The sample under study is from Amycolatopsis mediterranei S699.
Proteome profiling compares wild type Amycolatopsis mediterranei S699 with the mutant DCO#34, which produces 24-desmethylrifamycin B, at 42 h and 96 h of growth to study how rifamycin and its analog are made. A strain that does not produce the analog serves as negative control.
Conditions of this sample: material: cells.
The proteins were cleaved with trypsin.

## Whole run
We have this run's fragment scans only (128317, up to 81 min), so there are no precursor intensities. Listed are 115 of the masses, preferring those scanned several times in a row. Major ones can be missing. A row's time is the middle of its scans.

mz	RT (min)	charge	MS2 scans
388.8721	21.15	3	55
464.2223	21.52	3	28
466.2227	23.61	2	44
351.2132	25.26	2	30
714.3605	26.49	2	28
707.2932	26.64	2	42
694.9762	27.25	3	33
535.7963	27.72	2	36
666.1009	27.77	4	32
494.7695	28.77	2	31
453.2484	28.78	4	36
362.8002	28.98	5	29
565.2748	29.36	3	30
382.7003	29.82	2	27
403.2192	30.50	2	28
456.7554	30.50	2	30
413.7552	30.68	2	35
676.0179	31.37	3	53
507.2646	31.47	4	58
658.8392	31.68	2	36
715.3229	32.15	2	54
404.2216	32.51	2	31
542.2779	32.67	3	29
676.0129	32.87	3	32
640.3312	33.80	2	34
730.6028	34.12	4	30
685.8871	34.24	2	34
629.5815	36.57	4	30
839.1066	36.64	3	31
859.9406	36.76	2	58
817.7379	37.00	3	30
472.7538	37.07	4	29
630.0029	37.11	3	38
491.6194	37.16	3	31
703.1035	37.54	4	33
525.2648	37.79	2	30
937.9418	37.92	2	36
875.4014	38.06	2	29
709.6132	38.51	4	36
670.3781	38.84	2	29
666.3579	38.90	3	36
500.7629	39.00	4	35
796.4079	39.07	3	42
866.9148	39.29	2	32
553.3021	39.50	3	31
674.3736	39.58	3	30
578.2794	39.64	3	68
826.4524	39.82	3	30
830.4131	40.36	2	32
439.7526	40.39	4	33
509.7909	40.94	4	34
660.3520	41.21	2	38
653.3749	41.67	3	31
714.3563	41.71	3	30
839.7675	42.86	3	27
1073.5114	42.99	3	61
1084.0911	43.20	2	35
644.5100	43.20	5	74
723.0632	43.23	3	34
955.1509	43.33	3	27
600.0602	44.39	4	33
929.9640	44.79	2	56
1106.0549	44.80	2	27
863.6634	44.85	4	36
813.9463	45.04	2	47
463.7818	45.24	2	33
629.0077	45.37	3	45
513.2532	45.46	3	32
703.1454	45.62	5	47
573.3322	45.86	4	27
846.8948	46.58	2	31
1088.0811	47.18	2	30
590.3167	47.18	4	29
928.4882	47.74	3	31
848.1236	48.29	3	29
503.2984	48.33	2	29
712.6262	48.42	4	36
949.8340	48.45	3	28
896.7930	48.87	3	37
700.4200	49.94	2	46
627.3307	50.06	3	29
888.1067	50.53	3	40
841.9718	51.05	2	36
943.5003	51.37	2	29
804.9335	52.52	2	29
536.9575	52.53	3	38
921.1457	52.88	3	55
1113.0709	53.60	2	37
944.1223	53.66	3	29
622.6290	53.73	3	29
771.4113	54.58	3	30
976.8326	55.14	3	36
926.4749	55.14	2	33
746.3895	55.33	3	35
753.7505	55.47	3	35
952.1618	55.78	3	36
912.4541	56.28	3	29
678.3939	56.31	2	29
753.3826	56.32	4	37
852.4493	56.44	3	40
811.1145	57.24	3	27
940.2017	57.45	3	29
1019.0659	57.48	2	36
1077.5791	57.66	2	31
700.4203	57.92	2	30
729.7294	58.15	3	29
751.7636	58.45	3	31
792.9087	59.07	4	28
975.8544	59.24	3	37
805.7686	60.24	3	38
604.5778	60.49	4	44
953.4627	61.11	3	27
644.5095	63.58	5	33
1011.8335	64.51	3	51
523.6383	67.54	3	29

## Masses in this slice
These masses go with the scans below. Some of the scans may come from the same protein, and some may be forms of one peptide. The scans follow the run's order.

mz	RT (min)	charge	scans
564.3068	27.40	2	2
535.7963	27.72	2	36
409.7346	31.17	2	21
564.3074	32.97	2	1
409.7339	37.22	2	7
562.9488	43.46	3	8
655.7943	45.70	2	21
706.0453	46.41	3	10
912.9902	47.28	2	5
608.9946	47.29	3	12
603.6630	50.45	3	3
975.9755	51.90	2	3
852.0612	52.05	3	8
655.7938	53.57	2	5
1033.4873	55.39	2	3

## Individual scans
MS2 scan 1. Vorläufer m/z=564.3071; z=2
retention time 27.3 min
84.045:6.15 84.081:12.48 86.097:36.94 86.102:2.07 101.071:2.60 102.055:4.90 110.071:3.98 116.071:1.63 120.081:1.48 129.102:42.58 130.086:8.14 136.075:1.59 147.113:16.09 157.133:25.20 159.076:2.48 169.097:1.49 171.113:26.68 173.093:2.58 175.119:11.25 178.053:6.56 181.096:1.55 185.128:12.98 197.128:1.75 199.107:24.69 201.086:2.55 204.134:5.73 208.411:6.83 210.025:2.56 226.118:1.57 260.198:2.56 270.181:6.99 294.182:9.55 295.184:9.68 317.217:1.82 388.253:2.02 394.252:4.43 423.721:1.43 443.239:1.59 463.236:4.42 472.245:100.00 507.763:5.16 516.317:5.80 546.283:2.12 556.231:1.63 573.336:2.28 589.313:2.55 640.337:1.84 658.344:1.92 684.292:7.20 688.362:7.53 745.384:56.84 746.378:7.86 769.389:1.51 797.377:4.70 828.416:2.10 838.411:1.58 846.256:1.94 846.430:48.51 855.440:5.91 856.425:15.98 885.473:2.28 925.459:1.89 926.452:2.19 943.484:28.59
Annotation:
ion	m/z
y1	147.11
y2	260.20
y3	388.25
y5	516.32
y6	688.36
y7	745.38
y8	846.43
y8^2	423.72
y9	943.48
y9^2	472.25
y10^2	507.76
b2	185.13
y1-H2O	129.10
y1-NH3	130.09
y8-H2O	828.42
y9-NH3	926.45
y9-H2O^2	463.24
a2	157.13
internal TG	159.08
internal AP	169.10
internal PT-CO	171.11
internal PT-H2O	181.10
internal PT	199.11
Imm-Q-NH3	84.05
Imm-K-NH3	84.08
Imm-L/I	86.10
Imm-Q	101.07
Sequence: LAPTGD[Carbamidomethyl]GAQIK
Confidence: 0.60
Source protein: Dipeptide/oligopeptide ABC transporter periplasmic protein (RAM_41245, A0A9R0P5V1), if the peptide is right

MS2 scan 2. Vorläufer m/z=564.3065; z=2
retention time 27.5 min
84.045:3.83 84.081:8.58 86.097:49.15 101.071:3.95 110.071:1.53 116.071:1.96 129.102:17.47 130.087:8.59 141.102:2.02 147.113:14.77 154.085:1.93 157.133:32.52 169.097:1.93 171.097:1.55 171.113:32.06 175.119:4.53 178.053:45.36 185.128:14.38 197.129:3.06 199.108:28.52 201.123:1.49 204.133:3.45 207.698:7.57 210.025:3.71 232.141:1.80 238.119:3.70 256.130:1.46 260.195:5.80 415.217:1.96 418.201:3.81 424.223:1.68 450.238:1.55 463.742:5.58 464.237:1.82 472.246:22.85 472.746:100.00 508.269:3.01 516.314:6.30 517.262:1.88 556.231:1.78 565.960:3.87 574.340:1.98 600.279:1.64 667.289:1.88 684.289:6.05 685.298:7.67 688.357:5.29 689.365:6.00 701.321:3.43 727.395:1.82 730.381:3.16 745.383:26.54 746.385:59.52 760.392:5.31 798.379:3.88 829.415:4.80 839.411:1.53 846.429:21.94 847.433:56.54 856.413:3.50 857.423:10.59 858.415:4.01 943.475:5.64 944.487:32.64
Annotation:
ion	m/z
y1	147.11
y2	260.20
y5	516.31
y6	688.36
y7	745.38
y8	846.43
y9	943.48
y9^2	472.25
b2	185.13
y1-H2O	129.10
y1-NH3	130.09
a2	157.13
internal PTG-H2O	238.12
internal PTG	256.13
Imm-Q-NH3	84.05
Imm-K-NH3	84.08
Imm-L/I	86.10
Imm-Q	101.07
Sequence: LAPTGD[Carbamidomethyl]GAQIK
Confidence: 0.75
Source protein: Dipeptide/oligopeptide ABC transporter periplasmic protein (RAM_41245, A0A9R0P5V1), if the peptide is right

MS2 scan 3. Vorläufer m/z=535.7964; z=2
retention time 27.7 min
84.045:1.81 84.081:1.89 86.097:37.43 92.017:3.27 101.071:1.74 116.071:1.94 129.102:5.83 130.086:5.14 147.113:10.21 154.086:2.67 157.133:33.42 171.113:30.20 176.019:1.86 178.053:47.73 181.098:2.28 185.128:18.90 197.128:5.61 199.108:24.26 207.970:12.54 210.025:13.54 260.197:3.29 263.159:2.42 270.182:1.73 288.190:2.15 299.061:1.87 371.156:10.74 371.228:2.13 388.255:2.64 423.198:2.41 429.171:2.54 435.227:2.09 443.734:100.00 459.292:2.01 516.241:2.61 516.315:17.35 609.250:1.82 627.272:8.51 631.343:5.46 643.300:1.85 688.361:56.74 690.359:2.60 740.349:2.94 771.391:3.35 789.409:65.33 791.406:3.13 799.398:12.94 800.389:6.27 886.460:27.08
Annotation:
ion	m/z
y1	147.11
y2	260.20
y3	388.26
y4	459.29
y5	516.32
y6	631.34
y7	688.36
y8	789.41
y9	886.46
y9^2	443.73
b2	185.13
y1-H2O	129.10
y1-NH3	130.09
y3-NH3	371.23
a2	157.13
internal PT-CO	171.11
internal PT-H2O	181.10
internal PT	199.11
internal PTGD	371.16
Imm-Q-NH3	84.05
Imm-K-NH3	84.08
Imm-L/I	86.10
Imm-Q	101.07
Sequence: LAPTGDGAQIK
Confidence: 0.99
Source protein: Dipeptide/oligopeptide ABC transporter periplasmic protein (RAM_41245, A0A9R0P5V1)

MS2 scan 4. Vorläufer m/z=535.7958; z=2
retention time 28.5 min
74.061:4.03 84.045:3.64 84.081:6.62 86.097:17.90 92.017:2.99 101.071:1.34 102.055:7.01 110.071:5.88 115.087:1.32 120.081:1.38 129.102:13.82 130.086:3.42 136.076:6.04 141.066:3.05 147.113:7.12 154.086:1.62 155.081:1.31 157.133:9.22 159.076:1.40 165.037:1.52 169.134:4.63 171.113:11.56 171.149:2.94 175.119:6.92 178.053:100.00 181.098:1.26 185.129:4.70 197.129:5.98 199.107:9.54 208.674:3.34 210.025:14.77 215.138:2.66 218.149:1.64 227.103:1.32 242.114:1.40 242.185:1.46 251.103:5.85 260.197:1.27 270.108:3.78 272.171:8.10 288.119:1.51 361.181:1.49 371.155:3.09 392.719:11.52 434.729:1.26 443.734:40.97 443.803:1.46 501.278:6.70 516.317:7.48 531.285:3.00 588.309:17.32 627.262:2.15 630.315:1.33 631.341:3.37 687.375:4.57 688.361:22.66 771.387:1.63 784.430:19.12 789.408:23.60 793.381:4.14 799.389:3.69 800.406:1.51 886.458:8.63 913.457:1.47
Same precursor as scan 3. Recurring here: that scan's y1, y2, y5, y6, y7, y8, y9 and y9^2.
Annotation:
ion	m/z
y1	147.11
y2	260.20
y5	516.32
y6	631.34
y7	688.36
y8	789.41
y9	886.46
y9^2	443.73
b2	185.13
y1-H2O	129.10
y1-NH3	130.09
y2-H2O	242.19
y8-H2O	771.39
y9-H2O^2	434.73
b9-H2O	793.38
a2	157.13
internal PTGD	371.16
Imm-T	74.06
Imm-Q-NH3	84.05
Imm-K-NH3	84.08
Imm-L/I	86.10
Imm-Q	101.07
Sequence: LAPTGDGAQIK
Confidence: 0.99
Source protein: Dipeptide/oligopeptide ABC transporter periplasmic protein (RAM_41245, A0A9R0P5V1)

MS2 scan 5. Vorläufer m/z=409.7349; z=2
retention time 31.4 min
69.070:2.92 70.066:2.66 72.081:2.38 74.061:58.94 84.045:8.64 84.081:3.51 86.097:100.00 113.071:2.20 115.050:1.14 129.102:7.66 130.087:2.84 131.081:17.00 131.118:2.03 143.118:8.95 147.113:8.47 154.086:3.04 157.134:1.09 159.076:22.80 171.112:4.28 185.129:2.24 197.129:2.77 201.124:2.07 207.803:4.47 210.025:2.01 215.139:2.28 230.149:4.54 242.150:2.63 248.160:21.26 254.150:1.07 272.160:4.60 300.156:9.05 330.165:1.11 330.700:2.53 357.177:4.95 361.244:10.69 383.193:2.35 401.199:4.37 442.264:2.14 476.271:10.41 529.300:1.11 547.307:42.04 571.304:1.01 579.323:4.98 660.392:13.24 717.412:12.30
Annotation:
ion	m/z
y1	147.11
y2	248.16
y3	361.24
y4	476.27
y5	547.31
y6	660.39
y6^2	330.70
y7	717.41
b2	159.08
b3	272.16
b6	571.30
y1-H2O	129.10
y1-NH3	130.09
y2-H2O	230.15
y5-H2O	529.30
b3-H2O	254.15
a1	74.06
a2	131.08
internal GI-CO	143.12
internal IA-CO	157.13
internal GI	171.11
internal IA	185.13
internal IT-H2O	197.13
internal IT	215.14
internal GIA	242.15
internal IAD	300.16
internal DIT	330.17
internal GIAD	357.18
Imm-K-NH3	84.08
Imm-L/I	86.10
Sequence: TGIADITK
Confidence: 0.99
Source protein: Dipeptide/oligopeptide ABC transporter periplasmic protein (RAM_41245, A0A9R0P5V1)

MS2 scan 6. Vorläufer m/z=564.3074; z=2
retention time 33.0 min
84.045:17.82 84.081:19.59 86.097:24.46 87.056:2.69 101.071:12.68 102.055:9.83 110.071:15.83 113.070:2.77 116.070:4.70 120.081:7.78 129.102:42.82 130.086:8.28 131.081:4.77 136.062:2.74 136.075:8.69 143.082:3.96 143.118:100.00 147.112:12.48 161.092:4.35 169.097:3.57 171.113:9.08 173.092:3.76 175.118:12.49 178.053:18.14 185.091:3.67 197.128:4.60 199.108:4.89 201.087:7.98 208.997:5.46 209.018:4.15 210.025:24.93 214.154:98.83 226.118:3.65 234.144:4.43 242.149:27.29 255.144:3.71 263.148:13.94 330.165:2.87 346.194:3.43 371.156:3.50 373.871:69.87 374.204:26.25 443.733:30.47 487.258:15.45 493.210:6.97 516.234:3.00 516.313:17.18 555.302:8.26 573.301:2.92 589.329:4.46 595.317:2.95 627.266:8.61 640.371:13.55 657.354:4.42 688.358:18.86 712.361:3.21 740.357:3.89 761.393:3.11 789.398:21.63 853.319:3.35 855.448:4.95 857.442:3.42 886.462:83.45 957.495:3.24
Against scan 3, this peptide measures about 57.02 Da heavier. The peaks in common include scan 3's y1, y5, y7, y9 and y9^2. Moved by the same mass: that scan's b2 to 242.15.
Annotation:
ion	m/z
y1	147.11
y5	516.31
y7	688.36
y9	886.46
y9^2	443.73
y10	957.50
b1	171.11
b2	242.15
b8	740.36
y1-H2O	129.10
y1-NH3	130.09
a1	143.12
a2	214.15
a8	712.36
p-H2O^2	555.30
internal AP	169.10
internal PT	199.11
internal PTGD	371.16
Imm-Q-NH3	84.05
Imm-K-NH3	84.08
Imm-L/I	86.10
Imm-Q	101.07
Sequence: [Carbamidomethyl]-LAPTGDGAQIK
Confidence: 0.85
Source protein: Dipeptide/oligopeptide ABC transporter periplasmic protein (RAM_41245, A0A9R0P5V1)

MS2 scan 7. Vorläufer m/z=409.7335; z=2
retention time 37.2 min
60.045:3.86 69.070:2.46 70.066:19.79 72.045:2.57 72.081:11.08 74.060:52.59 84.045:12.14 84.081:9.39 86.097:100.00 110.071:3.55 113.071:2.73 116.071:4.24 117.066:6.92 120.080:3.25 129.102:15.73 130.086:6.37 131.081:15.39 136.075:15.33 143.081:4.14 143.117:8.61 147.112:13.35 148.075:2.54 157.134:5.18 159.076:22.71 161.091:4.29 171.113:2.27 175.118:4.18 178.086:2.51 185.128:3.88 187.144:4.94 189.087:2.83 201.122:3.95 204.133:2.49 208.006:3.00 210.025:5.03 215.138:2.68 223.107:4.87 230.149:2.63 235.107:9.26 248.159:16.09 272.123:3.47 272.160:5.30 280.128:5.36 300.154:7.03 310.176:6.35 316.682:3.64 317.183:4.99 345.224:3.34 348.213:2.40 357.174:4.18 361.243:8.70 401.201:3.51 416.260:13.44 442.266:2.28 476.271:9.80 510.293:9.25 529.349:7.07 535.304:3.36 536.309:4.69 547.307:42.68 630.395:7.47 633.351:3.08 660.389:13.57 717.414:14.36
The same precursor as scan 5, but 6 min later. The peaks in common include that scan's b3, y1, y2, y3, y4, y5, y6 and y7.
Annotation:
ion	m/z
y1	147.11
y2	248.16
y3	361.24
y4	476.27
y5	547.31
y6	660.39
y7	717.41
b2	159.08
b3	272.16
y1-H2O	129.10
y1-NH3	130.09
y2-H2O	230.15
a1	74.06
a2	131.08
internal GI-CO	143.12
internal IA-CO	157.13
internal GI	171.11
internal IA	185.13
internal IT-CO	187.14
internal IT	215.14
internal IAD	300.15
internal GIAD	357.17
internal ADIT	401.20
Imm-K-NH3	84.08
Imm-L/I	86.10
Sequence: TGIADITK
Confidence: 0.99
Source protein: Dipeptide/oligopeptide ABC transporter periplasmic protein (RAM_41245, A0A9R0P5V1)

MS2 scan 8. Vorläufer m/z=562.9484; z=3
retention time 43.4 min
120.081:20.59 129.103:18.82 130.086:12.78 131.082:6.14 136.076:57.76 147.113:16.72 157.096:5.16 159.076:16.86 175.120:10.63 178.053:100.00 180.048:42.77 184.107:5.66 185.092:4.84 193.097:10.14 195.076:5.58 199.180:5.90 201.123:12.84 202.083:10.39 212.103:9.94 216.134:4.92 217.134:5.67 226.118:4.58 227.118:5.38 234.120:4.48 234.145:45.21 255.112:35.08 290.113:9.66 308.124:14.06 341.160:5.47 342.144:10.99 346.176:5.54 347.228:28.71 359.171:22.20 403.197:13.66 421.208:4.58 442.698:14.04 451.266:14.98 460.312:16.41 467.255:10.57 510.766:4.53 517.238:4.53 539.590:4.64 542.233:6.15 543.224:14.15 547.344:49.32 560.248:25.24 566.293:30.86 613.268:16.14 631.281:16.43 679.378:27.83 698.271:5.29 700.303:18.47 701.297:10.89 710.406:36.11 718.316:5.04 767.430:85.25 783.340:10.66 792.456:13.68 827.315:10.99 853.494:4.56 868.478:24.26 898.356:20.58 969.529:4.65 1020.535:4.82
Annotation:
ion	m/z
y1	147.11
y2	234.15
y3	347.23
y4	460.31
y5	547.34
y6	710.41
y7	767.43
y8	868.48
y9	969.53
b2	212.10
b3	359.17
b5	560.25
b6	631.28
b7	718.32
y1-H2O	129.10
y1-NH3	130.09
y2-H2O	216.13
b2-NH3	195.08
b3-H2O	341.16
b3-NH3	342.14
b5-H2O	542.23
b5-NH3	543.22
b6-H2O	613.27
b7-H2O	700.30
a2	184.11
internal SA-CO	131.08
internal SA	159.08
internal SL	201.12
internal NS	202.08
internal GYS-H2O	290.11
internal GYS	308.12
internal GYSL	421.21
internal PFNSA	517.24
Imm-F	120.08
Imm-Y	136.08
Sequence: NPFNSASTTGYSLISK
Confidence: 0.99
Source protein: Dipeptide/oligopeptide ABC transporter periplasmic protein (RAM_41245, A0A9R0P5V1)
Probable second peptide in the scan: DHTAGTDEALLDIYR, 3+, precursor 563.94. Ions: y1 175.12, y3 451.27, y4 566.29, y5 679.38, b7 698.27, y6 792.46, b8 827.32, b9 898.36

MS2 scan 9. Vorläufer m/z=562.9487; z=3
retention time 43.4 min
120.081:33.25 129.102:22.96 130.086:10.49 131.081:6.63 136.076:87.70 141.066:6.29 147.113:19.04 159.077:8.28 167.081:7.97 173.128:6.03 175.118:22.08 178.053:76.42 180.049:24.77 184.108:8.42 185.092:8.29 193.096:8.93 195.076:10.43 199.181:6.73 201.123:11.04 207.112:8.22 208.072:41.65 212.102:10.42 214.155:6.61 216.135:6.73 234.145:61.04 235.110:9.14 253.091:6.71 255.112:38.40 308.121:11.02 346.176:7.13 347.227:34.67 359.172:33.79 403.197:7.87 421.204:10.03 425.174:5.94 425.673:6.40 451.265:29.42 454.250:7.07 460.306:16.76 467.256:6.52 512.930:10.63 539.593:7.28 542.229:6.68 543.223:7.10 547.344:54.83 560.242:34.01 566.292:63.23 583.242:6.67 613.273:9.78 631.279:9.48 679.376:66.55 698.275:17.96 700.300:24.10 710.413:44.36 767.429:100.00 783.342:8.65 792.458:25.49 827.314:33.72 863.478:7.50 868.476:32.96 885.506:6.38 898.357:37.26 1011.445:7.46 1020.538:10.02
Same precursor as scan 8 and at about the same time. Recurring here: scan 8's y1, y2, y3, y4, y5, y6, y7 and y8.
Annotation:
ion	m/z
y1	147.11
y2	234.15
y3	347.23
y4	460.31
y5	547.34
y6	710.41
y7	767.43
y8	868.48
b2	212.10
b3	359.17
b5	560.24
b6	631.28
y1-H2O	129.10
y1-NH3	130.09
y2-H2O	216.14
b2-NH3	195.08
b5-H2O	542.23
b5-NH3	543.22
b6-H2O	613.27
b7-H2O	700.30
a2	184.11
internal SA-CO	131.08
internal SA-H2O	141.07
internal SA	159.08
internal SL-CO	173.13
internal SL	201.12
internal GYS	308.12
internal GYSL	421.20
Imm-F	120.08
Imm-Y	136.08
Sequence: NPFNSASTTGYSLISK
Confidence: 0.99
Source protein: Dipeptide/oligopeptide ABC transporter periplasmic protein (RAM_41245, A0A9R0P5V1)
Probable second peptide in the scan: DHTAGTDEALLDIYR, 3+, precursor 563.94. Ions: y1 175.12, b2 253.09, b4 425.17, y3 451.27, y4 566.29, y5 679.38, b7 698.28, y6 792.46, b8 827.31, b9 898.36

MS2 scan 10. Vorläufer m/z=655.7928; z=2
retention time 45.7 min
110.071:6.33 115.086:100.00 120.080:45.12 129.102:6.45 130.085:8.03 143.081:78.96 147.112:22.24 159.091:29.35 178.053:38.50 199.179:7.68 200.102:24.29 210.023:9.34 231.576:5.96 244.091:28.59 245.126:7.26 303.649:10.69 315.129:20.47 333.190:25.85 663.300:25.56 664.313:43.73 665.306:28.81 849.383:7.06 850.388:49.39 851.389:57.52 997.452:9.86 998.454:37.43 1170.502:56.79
Annotation:
ion	m/z
y1	147.11
y2	333.19
y5	663.30
y6	849.38
b2	143.08
b3	200.10
b4	315.13
y1-H2O	129.10
y1-NH3	130.09
a2	115.09
internal NE	244.09
Imm-F	120.08
Imm-W	159.09
Sequence: AAGDFWSNEWK
Confidence: 0.99
Source protein: Dipeptide/oligopeptide ABC transporter periplasmic protein (RAM_41245, A0A9R0P5V1)

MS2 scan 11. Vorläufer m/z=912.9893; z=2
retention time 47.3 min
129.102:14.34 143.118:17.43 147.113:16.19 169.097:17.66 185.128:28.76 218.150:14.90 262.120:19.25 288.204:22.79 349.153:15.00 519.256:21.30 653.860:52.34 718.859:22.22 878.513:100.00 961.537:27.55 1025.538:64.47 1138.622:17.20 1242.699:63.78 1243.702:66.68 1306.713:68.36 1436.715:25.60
Annotation:
ion	m/z
y1	147.11
y2	218.15
y8	878.51
y9	1025.54
y10	1138.62
y12	1306.71
y12^2	653.86
b5	519.26
y1-H2O	129.10
a2	143.12
internal PA	169.10
internal AI	185.13
internal FN	262.12
Sequence: GLFNSPAIM[Oxidation]PAHILEAK
Confidence: 0.90
Source protein: Dipeptide/oligopeptide ABC transporter periplasmic protein (RAM_41245, A0A9R0P5V1)

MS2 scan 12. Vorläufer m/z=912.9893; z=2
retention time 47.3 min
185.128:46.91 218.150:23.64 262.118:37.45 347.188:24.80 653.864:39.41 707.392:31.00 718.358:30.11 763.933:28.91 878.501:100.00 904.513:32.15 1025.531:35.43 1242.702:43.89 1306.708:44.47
Same precursor as scan 11 and at about the same time. Shared peaks include that scan's y2, y8, y9, y12 and y12^2.
Annotation:
ion	m/z
y2	218.15
y3	347.19
y8	878.50
y9	1025.53
y12	1306.71
y12^2	653.86
y12-CH4SO	1242.70
internal AI	185.13
internal FN	262.12
Sequence: GLFNSPAIM[Oxidation]PAHILEAK
Confidence: 0.90
Source protein: Dipeptide/oligopeptide ABC transporter periplasmic protein (RAM_41245, A0A9R0P5V1)

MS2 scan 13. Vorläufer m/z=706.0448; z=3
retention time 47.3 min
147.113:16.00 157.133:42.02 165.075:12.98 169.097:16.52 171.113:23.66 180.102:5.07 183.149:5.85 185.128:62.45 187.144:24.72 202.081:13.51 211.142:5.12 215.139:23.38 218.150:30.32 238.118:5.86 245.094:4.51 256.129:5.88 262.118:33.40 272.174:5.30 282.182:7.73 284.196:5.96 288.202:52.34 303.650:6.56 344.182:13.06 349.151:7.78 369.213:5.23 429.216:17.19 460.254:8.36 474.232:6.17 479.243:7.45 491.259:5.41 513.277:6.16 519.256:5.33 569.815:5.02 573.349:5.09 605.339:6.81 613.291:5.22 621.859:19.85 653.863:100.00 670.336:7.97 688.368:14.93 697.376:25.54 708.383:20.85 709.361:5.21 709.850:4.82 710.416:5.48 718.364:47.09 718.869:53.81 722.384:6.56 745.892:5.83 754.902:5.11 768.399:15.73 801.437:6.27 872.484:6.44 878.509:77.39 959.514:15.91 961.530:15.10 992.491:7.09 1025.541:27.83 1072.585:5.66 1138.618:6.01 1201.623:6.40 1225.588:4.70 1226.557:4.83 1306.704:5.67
Relative to scan 11, the neutral mass is about 291.15 Da heavier. Recurring here: scan 11's y1, y2, y8, y9, y10, y12 and y12^2.
Annotation:
ion	m/z
y1	147.11
y2	218.15
y5	573.35
y6	710.42
y8	878.51
y9	1025.54
y9^2	513.28
y10	1138.62
y10^2	569.82
y11^2	605.34
y12	1306.70
y12^2	653.86
y13^2	697.38
y12-CH4SO^2	621.86
y13-H2O^2	688.37
y14-NH3^2	745.89
internal SPA-H2O	238.12
internal SPA	256.13
internal PAI	282.18
internal FNS	349.15
internal SPAI	369.21
internal PAIM[Oxidation]	429.22
Sequence: YKGLFNSPAIM[Oxidation]PAHILEAK
Confidence: 0.99
Source protein: Dipeptide/oligopeptide ABC transporter periplasmic protein (RAM_41245, A0A9R0P5V1)

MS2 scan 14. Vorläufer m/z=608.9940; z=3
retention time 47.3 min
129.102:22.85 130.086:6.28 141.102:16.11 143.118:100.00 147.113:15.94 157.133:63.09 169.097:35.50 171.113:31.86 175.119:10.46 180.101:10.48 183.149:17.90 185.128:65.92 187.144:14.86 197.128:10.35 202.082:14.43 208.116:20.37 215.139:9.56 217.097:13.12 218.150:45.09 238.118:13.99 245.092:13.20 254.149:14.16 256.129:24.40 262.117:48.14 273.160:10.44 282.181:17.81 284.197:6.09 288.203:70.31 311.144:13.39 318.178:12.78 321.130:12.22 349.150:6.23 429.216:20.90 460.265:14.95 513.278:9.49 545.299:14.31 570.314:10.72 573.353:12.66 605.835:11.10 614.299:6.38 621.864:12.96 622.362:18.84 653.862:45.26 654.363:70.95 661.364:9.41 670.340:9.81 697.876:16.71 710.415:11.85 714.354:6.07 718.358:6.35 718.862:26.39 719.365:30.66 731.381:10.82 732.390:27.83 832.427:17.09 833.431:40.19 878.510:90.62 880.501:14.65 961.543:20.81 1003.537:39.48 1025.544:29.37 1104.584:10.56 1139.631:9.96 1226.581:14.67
The same neutral mass as scan 11, at another charge and at about the same time. Shared peaks include scan 11's y1, y2, y8, y9 and y12^2.
Annotation:
ion	m/z
y1	147.11
y2	218.15
y5	573.35
y6	710.42
y8	878.51
y9	1025.54
y9^2	513.28
y12^2	653.86
b2	171.11
b3	318.18
y1-H2O	129.10
y1-NH3	130.09
y9-CH4SO	961.54
y12-CH4SO^2	621.86
b14-NH3^2	731.38
a2	143.12
internal SPA-H2O	238.12
internal SPA	256.13
internal PAI	282.18
internal FNS	349.15
internal PAIM[Oxidation]	429.22
internal PAHILE	661.36
y12-CH4SO^2 iso1	622.36
y12^2 iso1	654.36
Sequence: GLFNSPAIM[Oxidation]PAHILEAK
Confidence: 0.99
Source protein: Dipeptide/oligopeptide ABC transporter periplasmic protein (RAM_41245, A0A9R0P5V1)

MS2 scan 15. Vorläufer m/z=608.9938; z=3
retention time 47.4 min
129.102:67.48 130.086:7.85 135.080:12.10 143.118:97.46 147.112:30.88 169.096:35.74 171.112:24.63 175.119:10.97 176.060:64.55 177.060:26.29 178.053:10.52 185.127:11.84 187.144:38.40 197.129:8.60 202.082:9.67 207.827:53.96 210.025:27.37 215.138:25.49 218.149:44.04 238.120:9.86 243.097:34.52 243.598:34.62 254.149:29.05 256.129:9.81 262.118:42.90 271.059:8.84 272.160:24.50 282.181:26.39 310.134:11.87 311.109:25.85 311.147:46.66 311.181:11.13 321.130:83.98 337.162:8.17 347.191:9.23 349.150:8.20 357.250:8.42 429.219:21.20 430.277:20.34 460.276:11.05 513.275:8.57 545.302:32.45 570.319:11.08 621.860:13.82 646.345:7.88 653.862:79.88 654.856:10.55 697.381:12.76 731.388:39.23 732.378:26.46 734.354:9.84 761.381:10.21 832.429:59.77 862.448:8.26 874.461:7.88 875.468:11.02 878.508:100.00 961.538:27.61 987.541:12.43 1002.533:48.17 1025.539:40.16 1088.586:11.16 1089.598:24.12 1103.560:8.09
Same precursor as scan 14 and at about the same time. Shared peaks include scan 14's b2, y1, y2, y8, y9, y9^2 and y12^2.
Annotation:
ion	m/z
y1	147.11
y2	218.15
y3	347.19
y4	460.28
y8	878.51
y9	1025.54
y9^2	513.28
y12^2	653.86
y13^2	697.38
b2	171.11
y1-H2O	129.10
y1-NH3	130.09
y9-CH4SO	961.54
y12-CH4SO^2	621.86
y16-H2O^2	875.47
a2	143.12
internal SPA-H2O	238.12
internal SPA	256.13
internal PAI	282.18
internal FNS	349.15
Sequence: GLFNSPAIM[Oxidation]PAHILEAK
Confidence: 0.99
Source protein: Dipeptide/oligopeptide ABC transporter periplasmic protein (RAM_41245, A0A9R0P5V1)

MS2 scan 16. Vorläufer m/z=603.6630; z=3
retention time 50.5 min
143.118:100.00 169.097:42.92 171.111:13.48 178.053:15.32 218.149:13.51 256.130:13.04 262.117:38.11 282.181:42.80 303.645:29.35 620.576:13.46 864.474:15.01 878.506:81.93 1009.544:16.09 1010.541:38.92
Compared with scan 15, the neutral mass is about 15.99 Da lighter. Shared peaks include scan 15's b2, y2 and y8. Shifted by that mass: that scan's y9 to 1009.54.
Annotation:
ion	m/z
y2	218.15
y8	878.51
y9	1009.54
b2	171.11
a2	143.12
internal PA	169.10
internal SPA	256.13
internal FN	262.12
internal PAI	282.18
Sequence: GLFNSPAIMPAHILEAK
Confidence: 0.90
Source protein: Dipeptide/oligopeptide ABC transporter periplasmic protein (RAM_41245, A0A9R0P5V1)

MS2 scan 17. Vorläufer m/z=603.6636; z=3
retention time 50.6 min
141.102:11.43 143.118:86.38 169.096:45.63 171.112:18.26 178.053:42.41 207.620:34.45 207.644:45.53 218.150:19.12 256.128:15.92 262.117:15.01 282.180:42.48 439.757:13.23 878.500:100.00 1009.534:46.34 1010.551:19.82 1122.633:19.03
The same precursor as scan 16 and at about the same time. The peaks in common include that scan's b2, y2, y8 and y9.
Annotation:
ion	m/z
y2	218.15
y8	878.50
y8^2	439.76
y9	1009.53
y10	1122.63
b2	171.11
a2	143.12
internal PA-CO	141.10
internal PA	169.10
internal SPA	256.13
internal FN	262.12
internal PAI	282.18
Sequence: GLFNSPAIMPAHILEAK
Confidence: 0.90
Source protein: Dipeptide/oligopeptide ABC transporter periplasmic protein (RAM_41245, A0A9R0P5V1)

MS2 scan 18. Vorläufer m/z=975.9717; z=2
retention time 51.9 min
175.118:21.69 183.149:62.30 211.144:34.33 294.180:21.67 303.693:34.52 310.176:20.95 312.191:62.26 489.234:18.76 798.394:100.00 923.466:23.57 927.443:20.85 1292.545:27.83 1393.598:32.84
Annotation:
ion	m/z
y2	310.18
y6	798.39
y7	927.44
y10	1292.55
y11	1393.60
b2	211.14
b3	312.19
b3-H2O	294.18
a2	183.15
internal PYLD	489.23
Sequence: PLTFVTDYSEPYLDYK
Confidence: 0.90
Source protein: Dipeptide/oligopeptide ABC transporter periplasmic protein (RAM_41245, A0A9R0P5V1)

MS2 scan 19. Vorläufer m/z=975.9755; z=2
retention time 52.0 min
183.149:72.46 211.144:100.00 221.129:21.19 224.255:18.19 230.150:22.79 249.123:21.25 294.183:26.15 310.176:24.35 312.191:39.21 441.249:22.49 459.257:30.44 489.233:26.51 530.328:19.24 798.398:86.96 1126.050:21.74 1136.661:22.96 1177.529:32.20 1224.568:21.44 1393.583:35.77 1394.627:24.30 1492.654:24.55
Same precursor as scan 18 and at about the same time. The peaks in common include scan 18's b2, b3, y2 and y6.
Annotation:
ion	m/z
y2	310.18
y6	798.40
y9	1177.53
b2	211.14
b3	312.19
b4	459.26
b3-H2O	294.18
b4-H2O	441.25
a2	183.15
internal TF-CO	221.13
internal TF	249.12
internal PYLD	489.23
Sequence: PLTFVTDYSEPYLDYK
Confidence: 0.90
Source protein: Dipeptide/oligopeptide ABC transporter periplasmic protein (RAM_41245, A0A9R0P5V1)

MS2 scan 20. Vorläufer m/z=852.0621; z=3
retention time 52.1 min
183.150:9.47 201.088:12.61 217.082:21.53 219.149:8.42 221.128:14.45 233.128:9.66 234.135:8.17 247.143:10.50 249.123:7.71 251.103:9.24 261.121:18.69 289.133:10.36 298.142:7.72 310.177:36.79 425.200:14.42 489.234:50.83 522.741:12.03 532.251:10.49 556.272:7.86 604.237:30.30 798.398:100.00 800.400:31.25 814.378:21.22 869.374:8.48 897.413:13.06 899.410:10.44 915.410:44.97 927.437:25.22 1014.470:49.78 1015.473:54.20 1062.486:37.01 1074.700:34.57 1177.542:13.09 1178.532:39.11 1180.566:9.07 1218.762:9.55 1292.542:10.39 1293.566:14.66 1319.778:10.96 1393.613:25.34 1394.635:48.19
Relative to scan 19, this peptide measures about 603.23 Da heavier. The peaks in common include scan 19's y2, y6 and y9. Moved by the same mass: scan 19's b2 to 814.38 (b7 here), b3 to 915.41 (b8 here), b4 to 1062.49 (b9 here).
Annotation:
ion	m/z
y2	310.18
y3	425.20
y6	798.40
y7	927.44
y8	1014.47
y9	1177.54
y10	1292.54
y11	1393.61
b2	201.09
b5	604.24
b7	814.38
b8	915.41
b9	1062.49
b8-H2O	897.41
b9-H2O^2	522.74
internal TD	217.08
internal FV-CO	219.15
internal TF-CO	221.13
internal PY-CO	233.13
internal FV	247.14
internal TF	249.12
internal YS	251.10
internal PY	261.12
internal C[Carbamidomethyl]K	289.13
internal PYLD	489.23
y8 iso1	1015.47
Sequence: AEC[Carbamidomethyl]KDPLTFVTDYSEPYLDYK
Confidence: 0.99
Source protein: Dipeptide/oligopeptide ABC transporter periplasmic protein (RAM_41245, A0A9R0P5V1)

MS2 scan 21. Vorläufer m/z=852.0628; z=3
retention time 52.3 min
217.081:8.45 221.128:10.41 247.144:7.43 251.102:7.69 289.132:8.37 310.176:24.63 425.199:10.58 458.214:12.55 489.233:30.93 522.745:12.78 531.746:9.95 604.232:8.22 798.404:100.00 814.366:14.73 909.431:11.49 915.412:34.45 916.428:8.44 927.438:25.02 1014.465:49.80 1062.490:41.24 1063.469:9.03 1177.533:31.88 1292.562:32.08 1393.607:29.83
Same precursor as scan 20 and at about the same time. The peaks in common include scan 20's y2, y3, y6, y7, y8, y9, y10 and y11.
Annotation:
ion	m/z
y2	310.18
y3	425.20
y6	798.40
y7	927.44
y8	1014.47
y9	1177.53
y10	1292.56
y11	1393.61
b5	604.23
b7	814.37
b8	915.41
b8^2	458.21
b9	1062.49
b9^2	531.75
y7-H2O	909.43
b9-H2O^2	522.75
internal TD	217.08
internal FV	247.14
internal YS	251.10
internal C[Carbamidomethyl]K	289.13
internal PYLD	489.23
Sequence: AEC[Carbamidomethyl]KDPLTFVTDYSEPYLDYK
Confidence: 0.99
Source protein: Dipeptide/oligopeptide ABC transporter periplasmic protein (RAM_41245, A0A9R0P5V1)

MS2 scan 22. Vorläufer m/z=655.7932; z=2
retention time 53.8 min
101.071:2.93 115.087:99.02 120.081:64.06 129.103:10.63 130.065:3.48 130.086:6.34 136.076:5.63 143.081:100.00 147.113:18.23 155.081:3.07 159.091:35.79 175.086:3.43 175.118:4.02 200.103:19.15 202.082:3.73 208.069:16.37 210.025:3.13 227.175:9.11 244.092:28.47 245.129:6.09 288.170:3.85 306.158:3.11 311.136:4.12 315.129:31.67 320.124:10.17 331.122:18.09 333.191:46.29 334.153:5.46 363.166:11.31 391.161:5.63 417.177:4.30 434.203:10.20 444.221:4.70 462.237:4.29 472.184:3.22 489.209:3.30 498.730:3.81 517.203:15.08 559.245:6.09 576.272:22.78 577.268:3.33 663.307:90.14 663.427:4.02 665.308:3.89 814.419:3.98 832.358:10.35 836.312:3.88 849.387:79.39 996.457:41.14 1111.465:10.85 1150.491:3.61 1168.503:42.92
Same precursor as scan 10, but 8 min later. Recurring here: that scan's b2, b3, b4, y1, y2, y5 and y6.
Annotation:
ion	m/z
y1	147.11
y2	333.19
y3	462.24
y4	576.27
y5	663.31
y6	849.39
y7	996.46
y7^2	498.73
y9	1168.50
b2	143.08
b3	200.10
b4	315.13
y1-H2O	129.10
y1-NH3	130.09
y3-H2O	444.22
y4-NH3	559.25
y6-NH3	832.36
y9-H2O	1150.49
a2	115.09
internal SN	202.08
internal NE	244.09
internal FW-CO	306.16
internal GDF	320.12
internal SNE	331.12
internal FW	334.15
internal AGDF	391.16
internal WSNE	517.20
Imm-F	120.08
Imm-W	159.09
Sequence: AAGDFWSNEWK
Confidence: 0.99
Source protein: Dipeptide/oligopeptide ABC transporter periplasmic protein (RAM_41245, A0A9R0P5V1)

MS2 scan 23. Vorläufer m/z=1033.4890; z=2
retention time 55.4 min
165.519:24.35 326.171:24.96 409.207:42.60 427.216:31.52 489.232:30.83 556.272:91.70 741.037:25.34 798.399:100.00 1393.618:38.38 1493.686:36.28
Against scan 19, the neutral mass is about 115.03 Da heavier. The peaks in common include that scan's y6. Shifted by that mass: scan 19's b2 to 326.17 (b3 here), b3 to 427.22 (b4 here).
Annotation:
ion	m/z
y6	798.40
y11	1393.62
b3	326.17
b4	427.22
b4-H2O	409.21
b5-H2O	556.27
internal PYLD	489.23
Sequence: DPLTFVTDYSEPYLDYK
Confidence: 0.90
Source protein: Dipeptide/oligopeptide ABC transporter periplasmic protein (RAM_41245, A0A9R0P5V1)

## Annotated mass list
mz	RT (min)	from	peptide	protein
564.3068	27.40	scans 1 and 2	LAPTGD[Carbamidomethyl]GAQIK (uncertain)	Dipeptide/oligopeptide ABC transporter periplasmic protein (A0A9R0P5V1), if the peptide is right
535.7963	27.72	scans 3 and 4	LAPTGDGAQIK	Dipeptide/oligopeptide ABC transporter periplasmic protein (A0A9R0P5V1)
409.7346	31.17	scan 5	TGIADITK	Dipeptide/oligopeptide ABC transporter periplasmic protein (A0A9R0P5V1)
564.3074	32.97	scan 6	[Carbamidomethyl]-LAPTGDGAQIK	Dipeptide/oligopeptide ABC transporter periplasmic protein (A0A9R0P5V1)
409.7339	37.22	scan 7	TGIADITK	Dipeptide/oligopeptide ABC transporter periplasmic protein (A0A9R0P5V1)
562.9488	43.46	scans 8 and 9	NPFNSASTTGYSLISK	Dipeptide/oligopeptide ABC transporter periplasmic protein (A0A9R0P5V1)
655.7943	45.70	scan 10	AAGDFWSNEWK	Dipeptide/oligopeptide ABC transporter periplasmic protein (A0A9R0P5V1)
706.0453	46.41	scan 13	YKGLFNSPAIM[Oxidation]PAHILEAK	Dipeptide/oligopeptide ABC transporter periplasmic protein (A0A9R0P5V1)
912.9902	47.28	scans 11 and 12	GLFNSPAIM[Oxidation]PAHILEAK	Dipeptide/oligopeptide ABC transporter periplasmic protein (A0A9R0P5V1)
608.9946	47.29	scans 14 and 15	GLFNSPAIM[Oxidation]PAHILEAK	Dipeptide/oligopeptide ABC transporter periplasmic protein (A0A9R0P5V1)
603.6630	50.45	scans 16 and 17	GLFNSPAIMPAHILEAK	Dipeptide/oligopeptide ABC transporter periplasmic protein (A0A9R0P5V1)
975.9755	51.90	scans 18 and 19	PLTFVTDYSEPYLDYK	Dipeptide/oligopeptide ABC transporter periplasmic protein (A0A9R0P5V1)
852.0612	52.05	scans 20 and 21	AEC[Carbamidomethyl]KDPLTFVTDYSEPYLDYK	Dipeptide/oligopeptide ABC transporter periplasmic protein (A0A9R0P5V1)
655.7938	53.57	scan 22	AAGDFWSNEWK	Dipeptide/oligopeptide ABC transporter periplasmic protein (A0A9R0P5V1)
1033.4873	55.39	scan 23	DPLTFVTDYSEPYLDYK	Dipeptide/oligopeptide ABC transporter periplasmic protein (A0A9R0P5V1)

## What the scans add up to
- Scans 3, 4, 5, 6, 7, 8, 9, 10, 11, 12, 13, 14, 15, 16, 17, 18, 19, 20, 21, 22 and 23: 9 peptides of Dipeptide/oligopeptide ABC transporter periplasmic protein (RAM_41245, A0A9R0P5V1). These scans cover residues 161-244 of its 594 residues. Scans 1 and 2 may belong here too.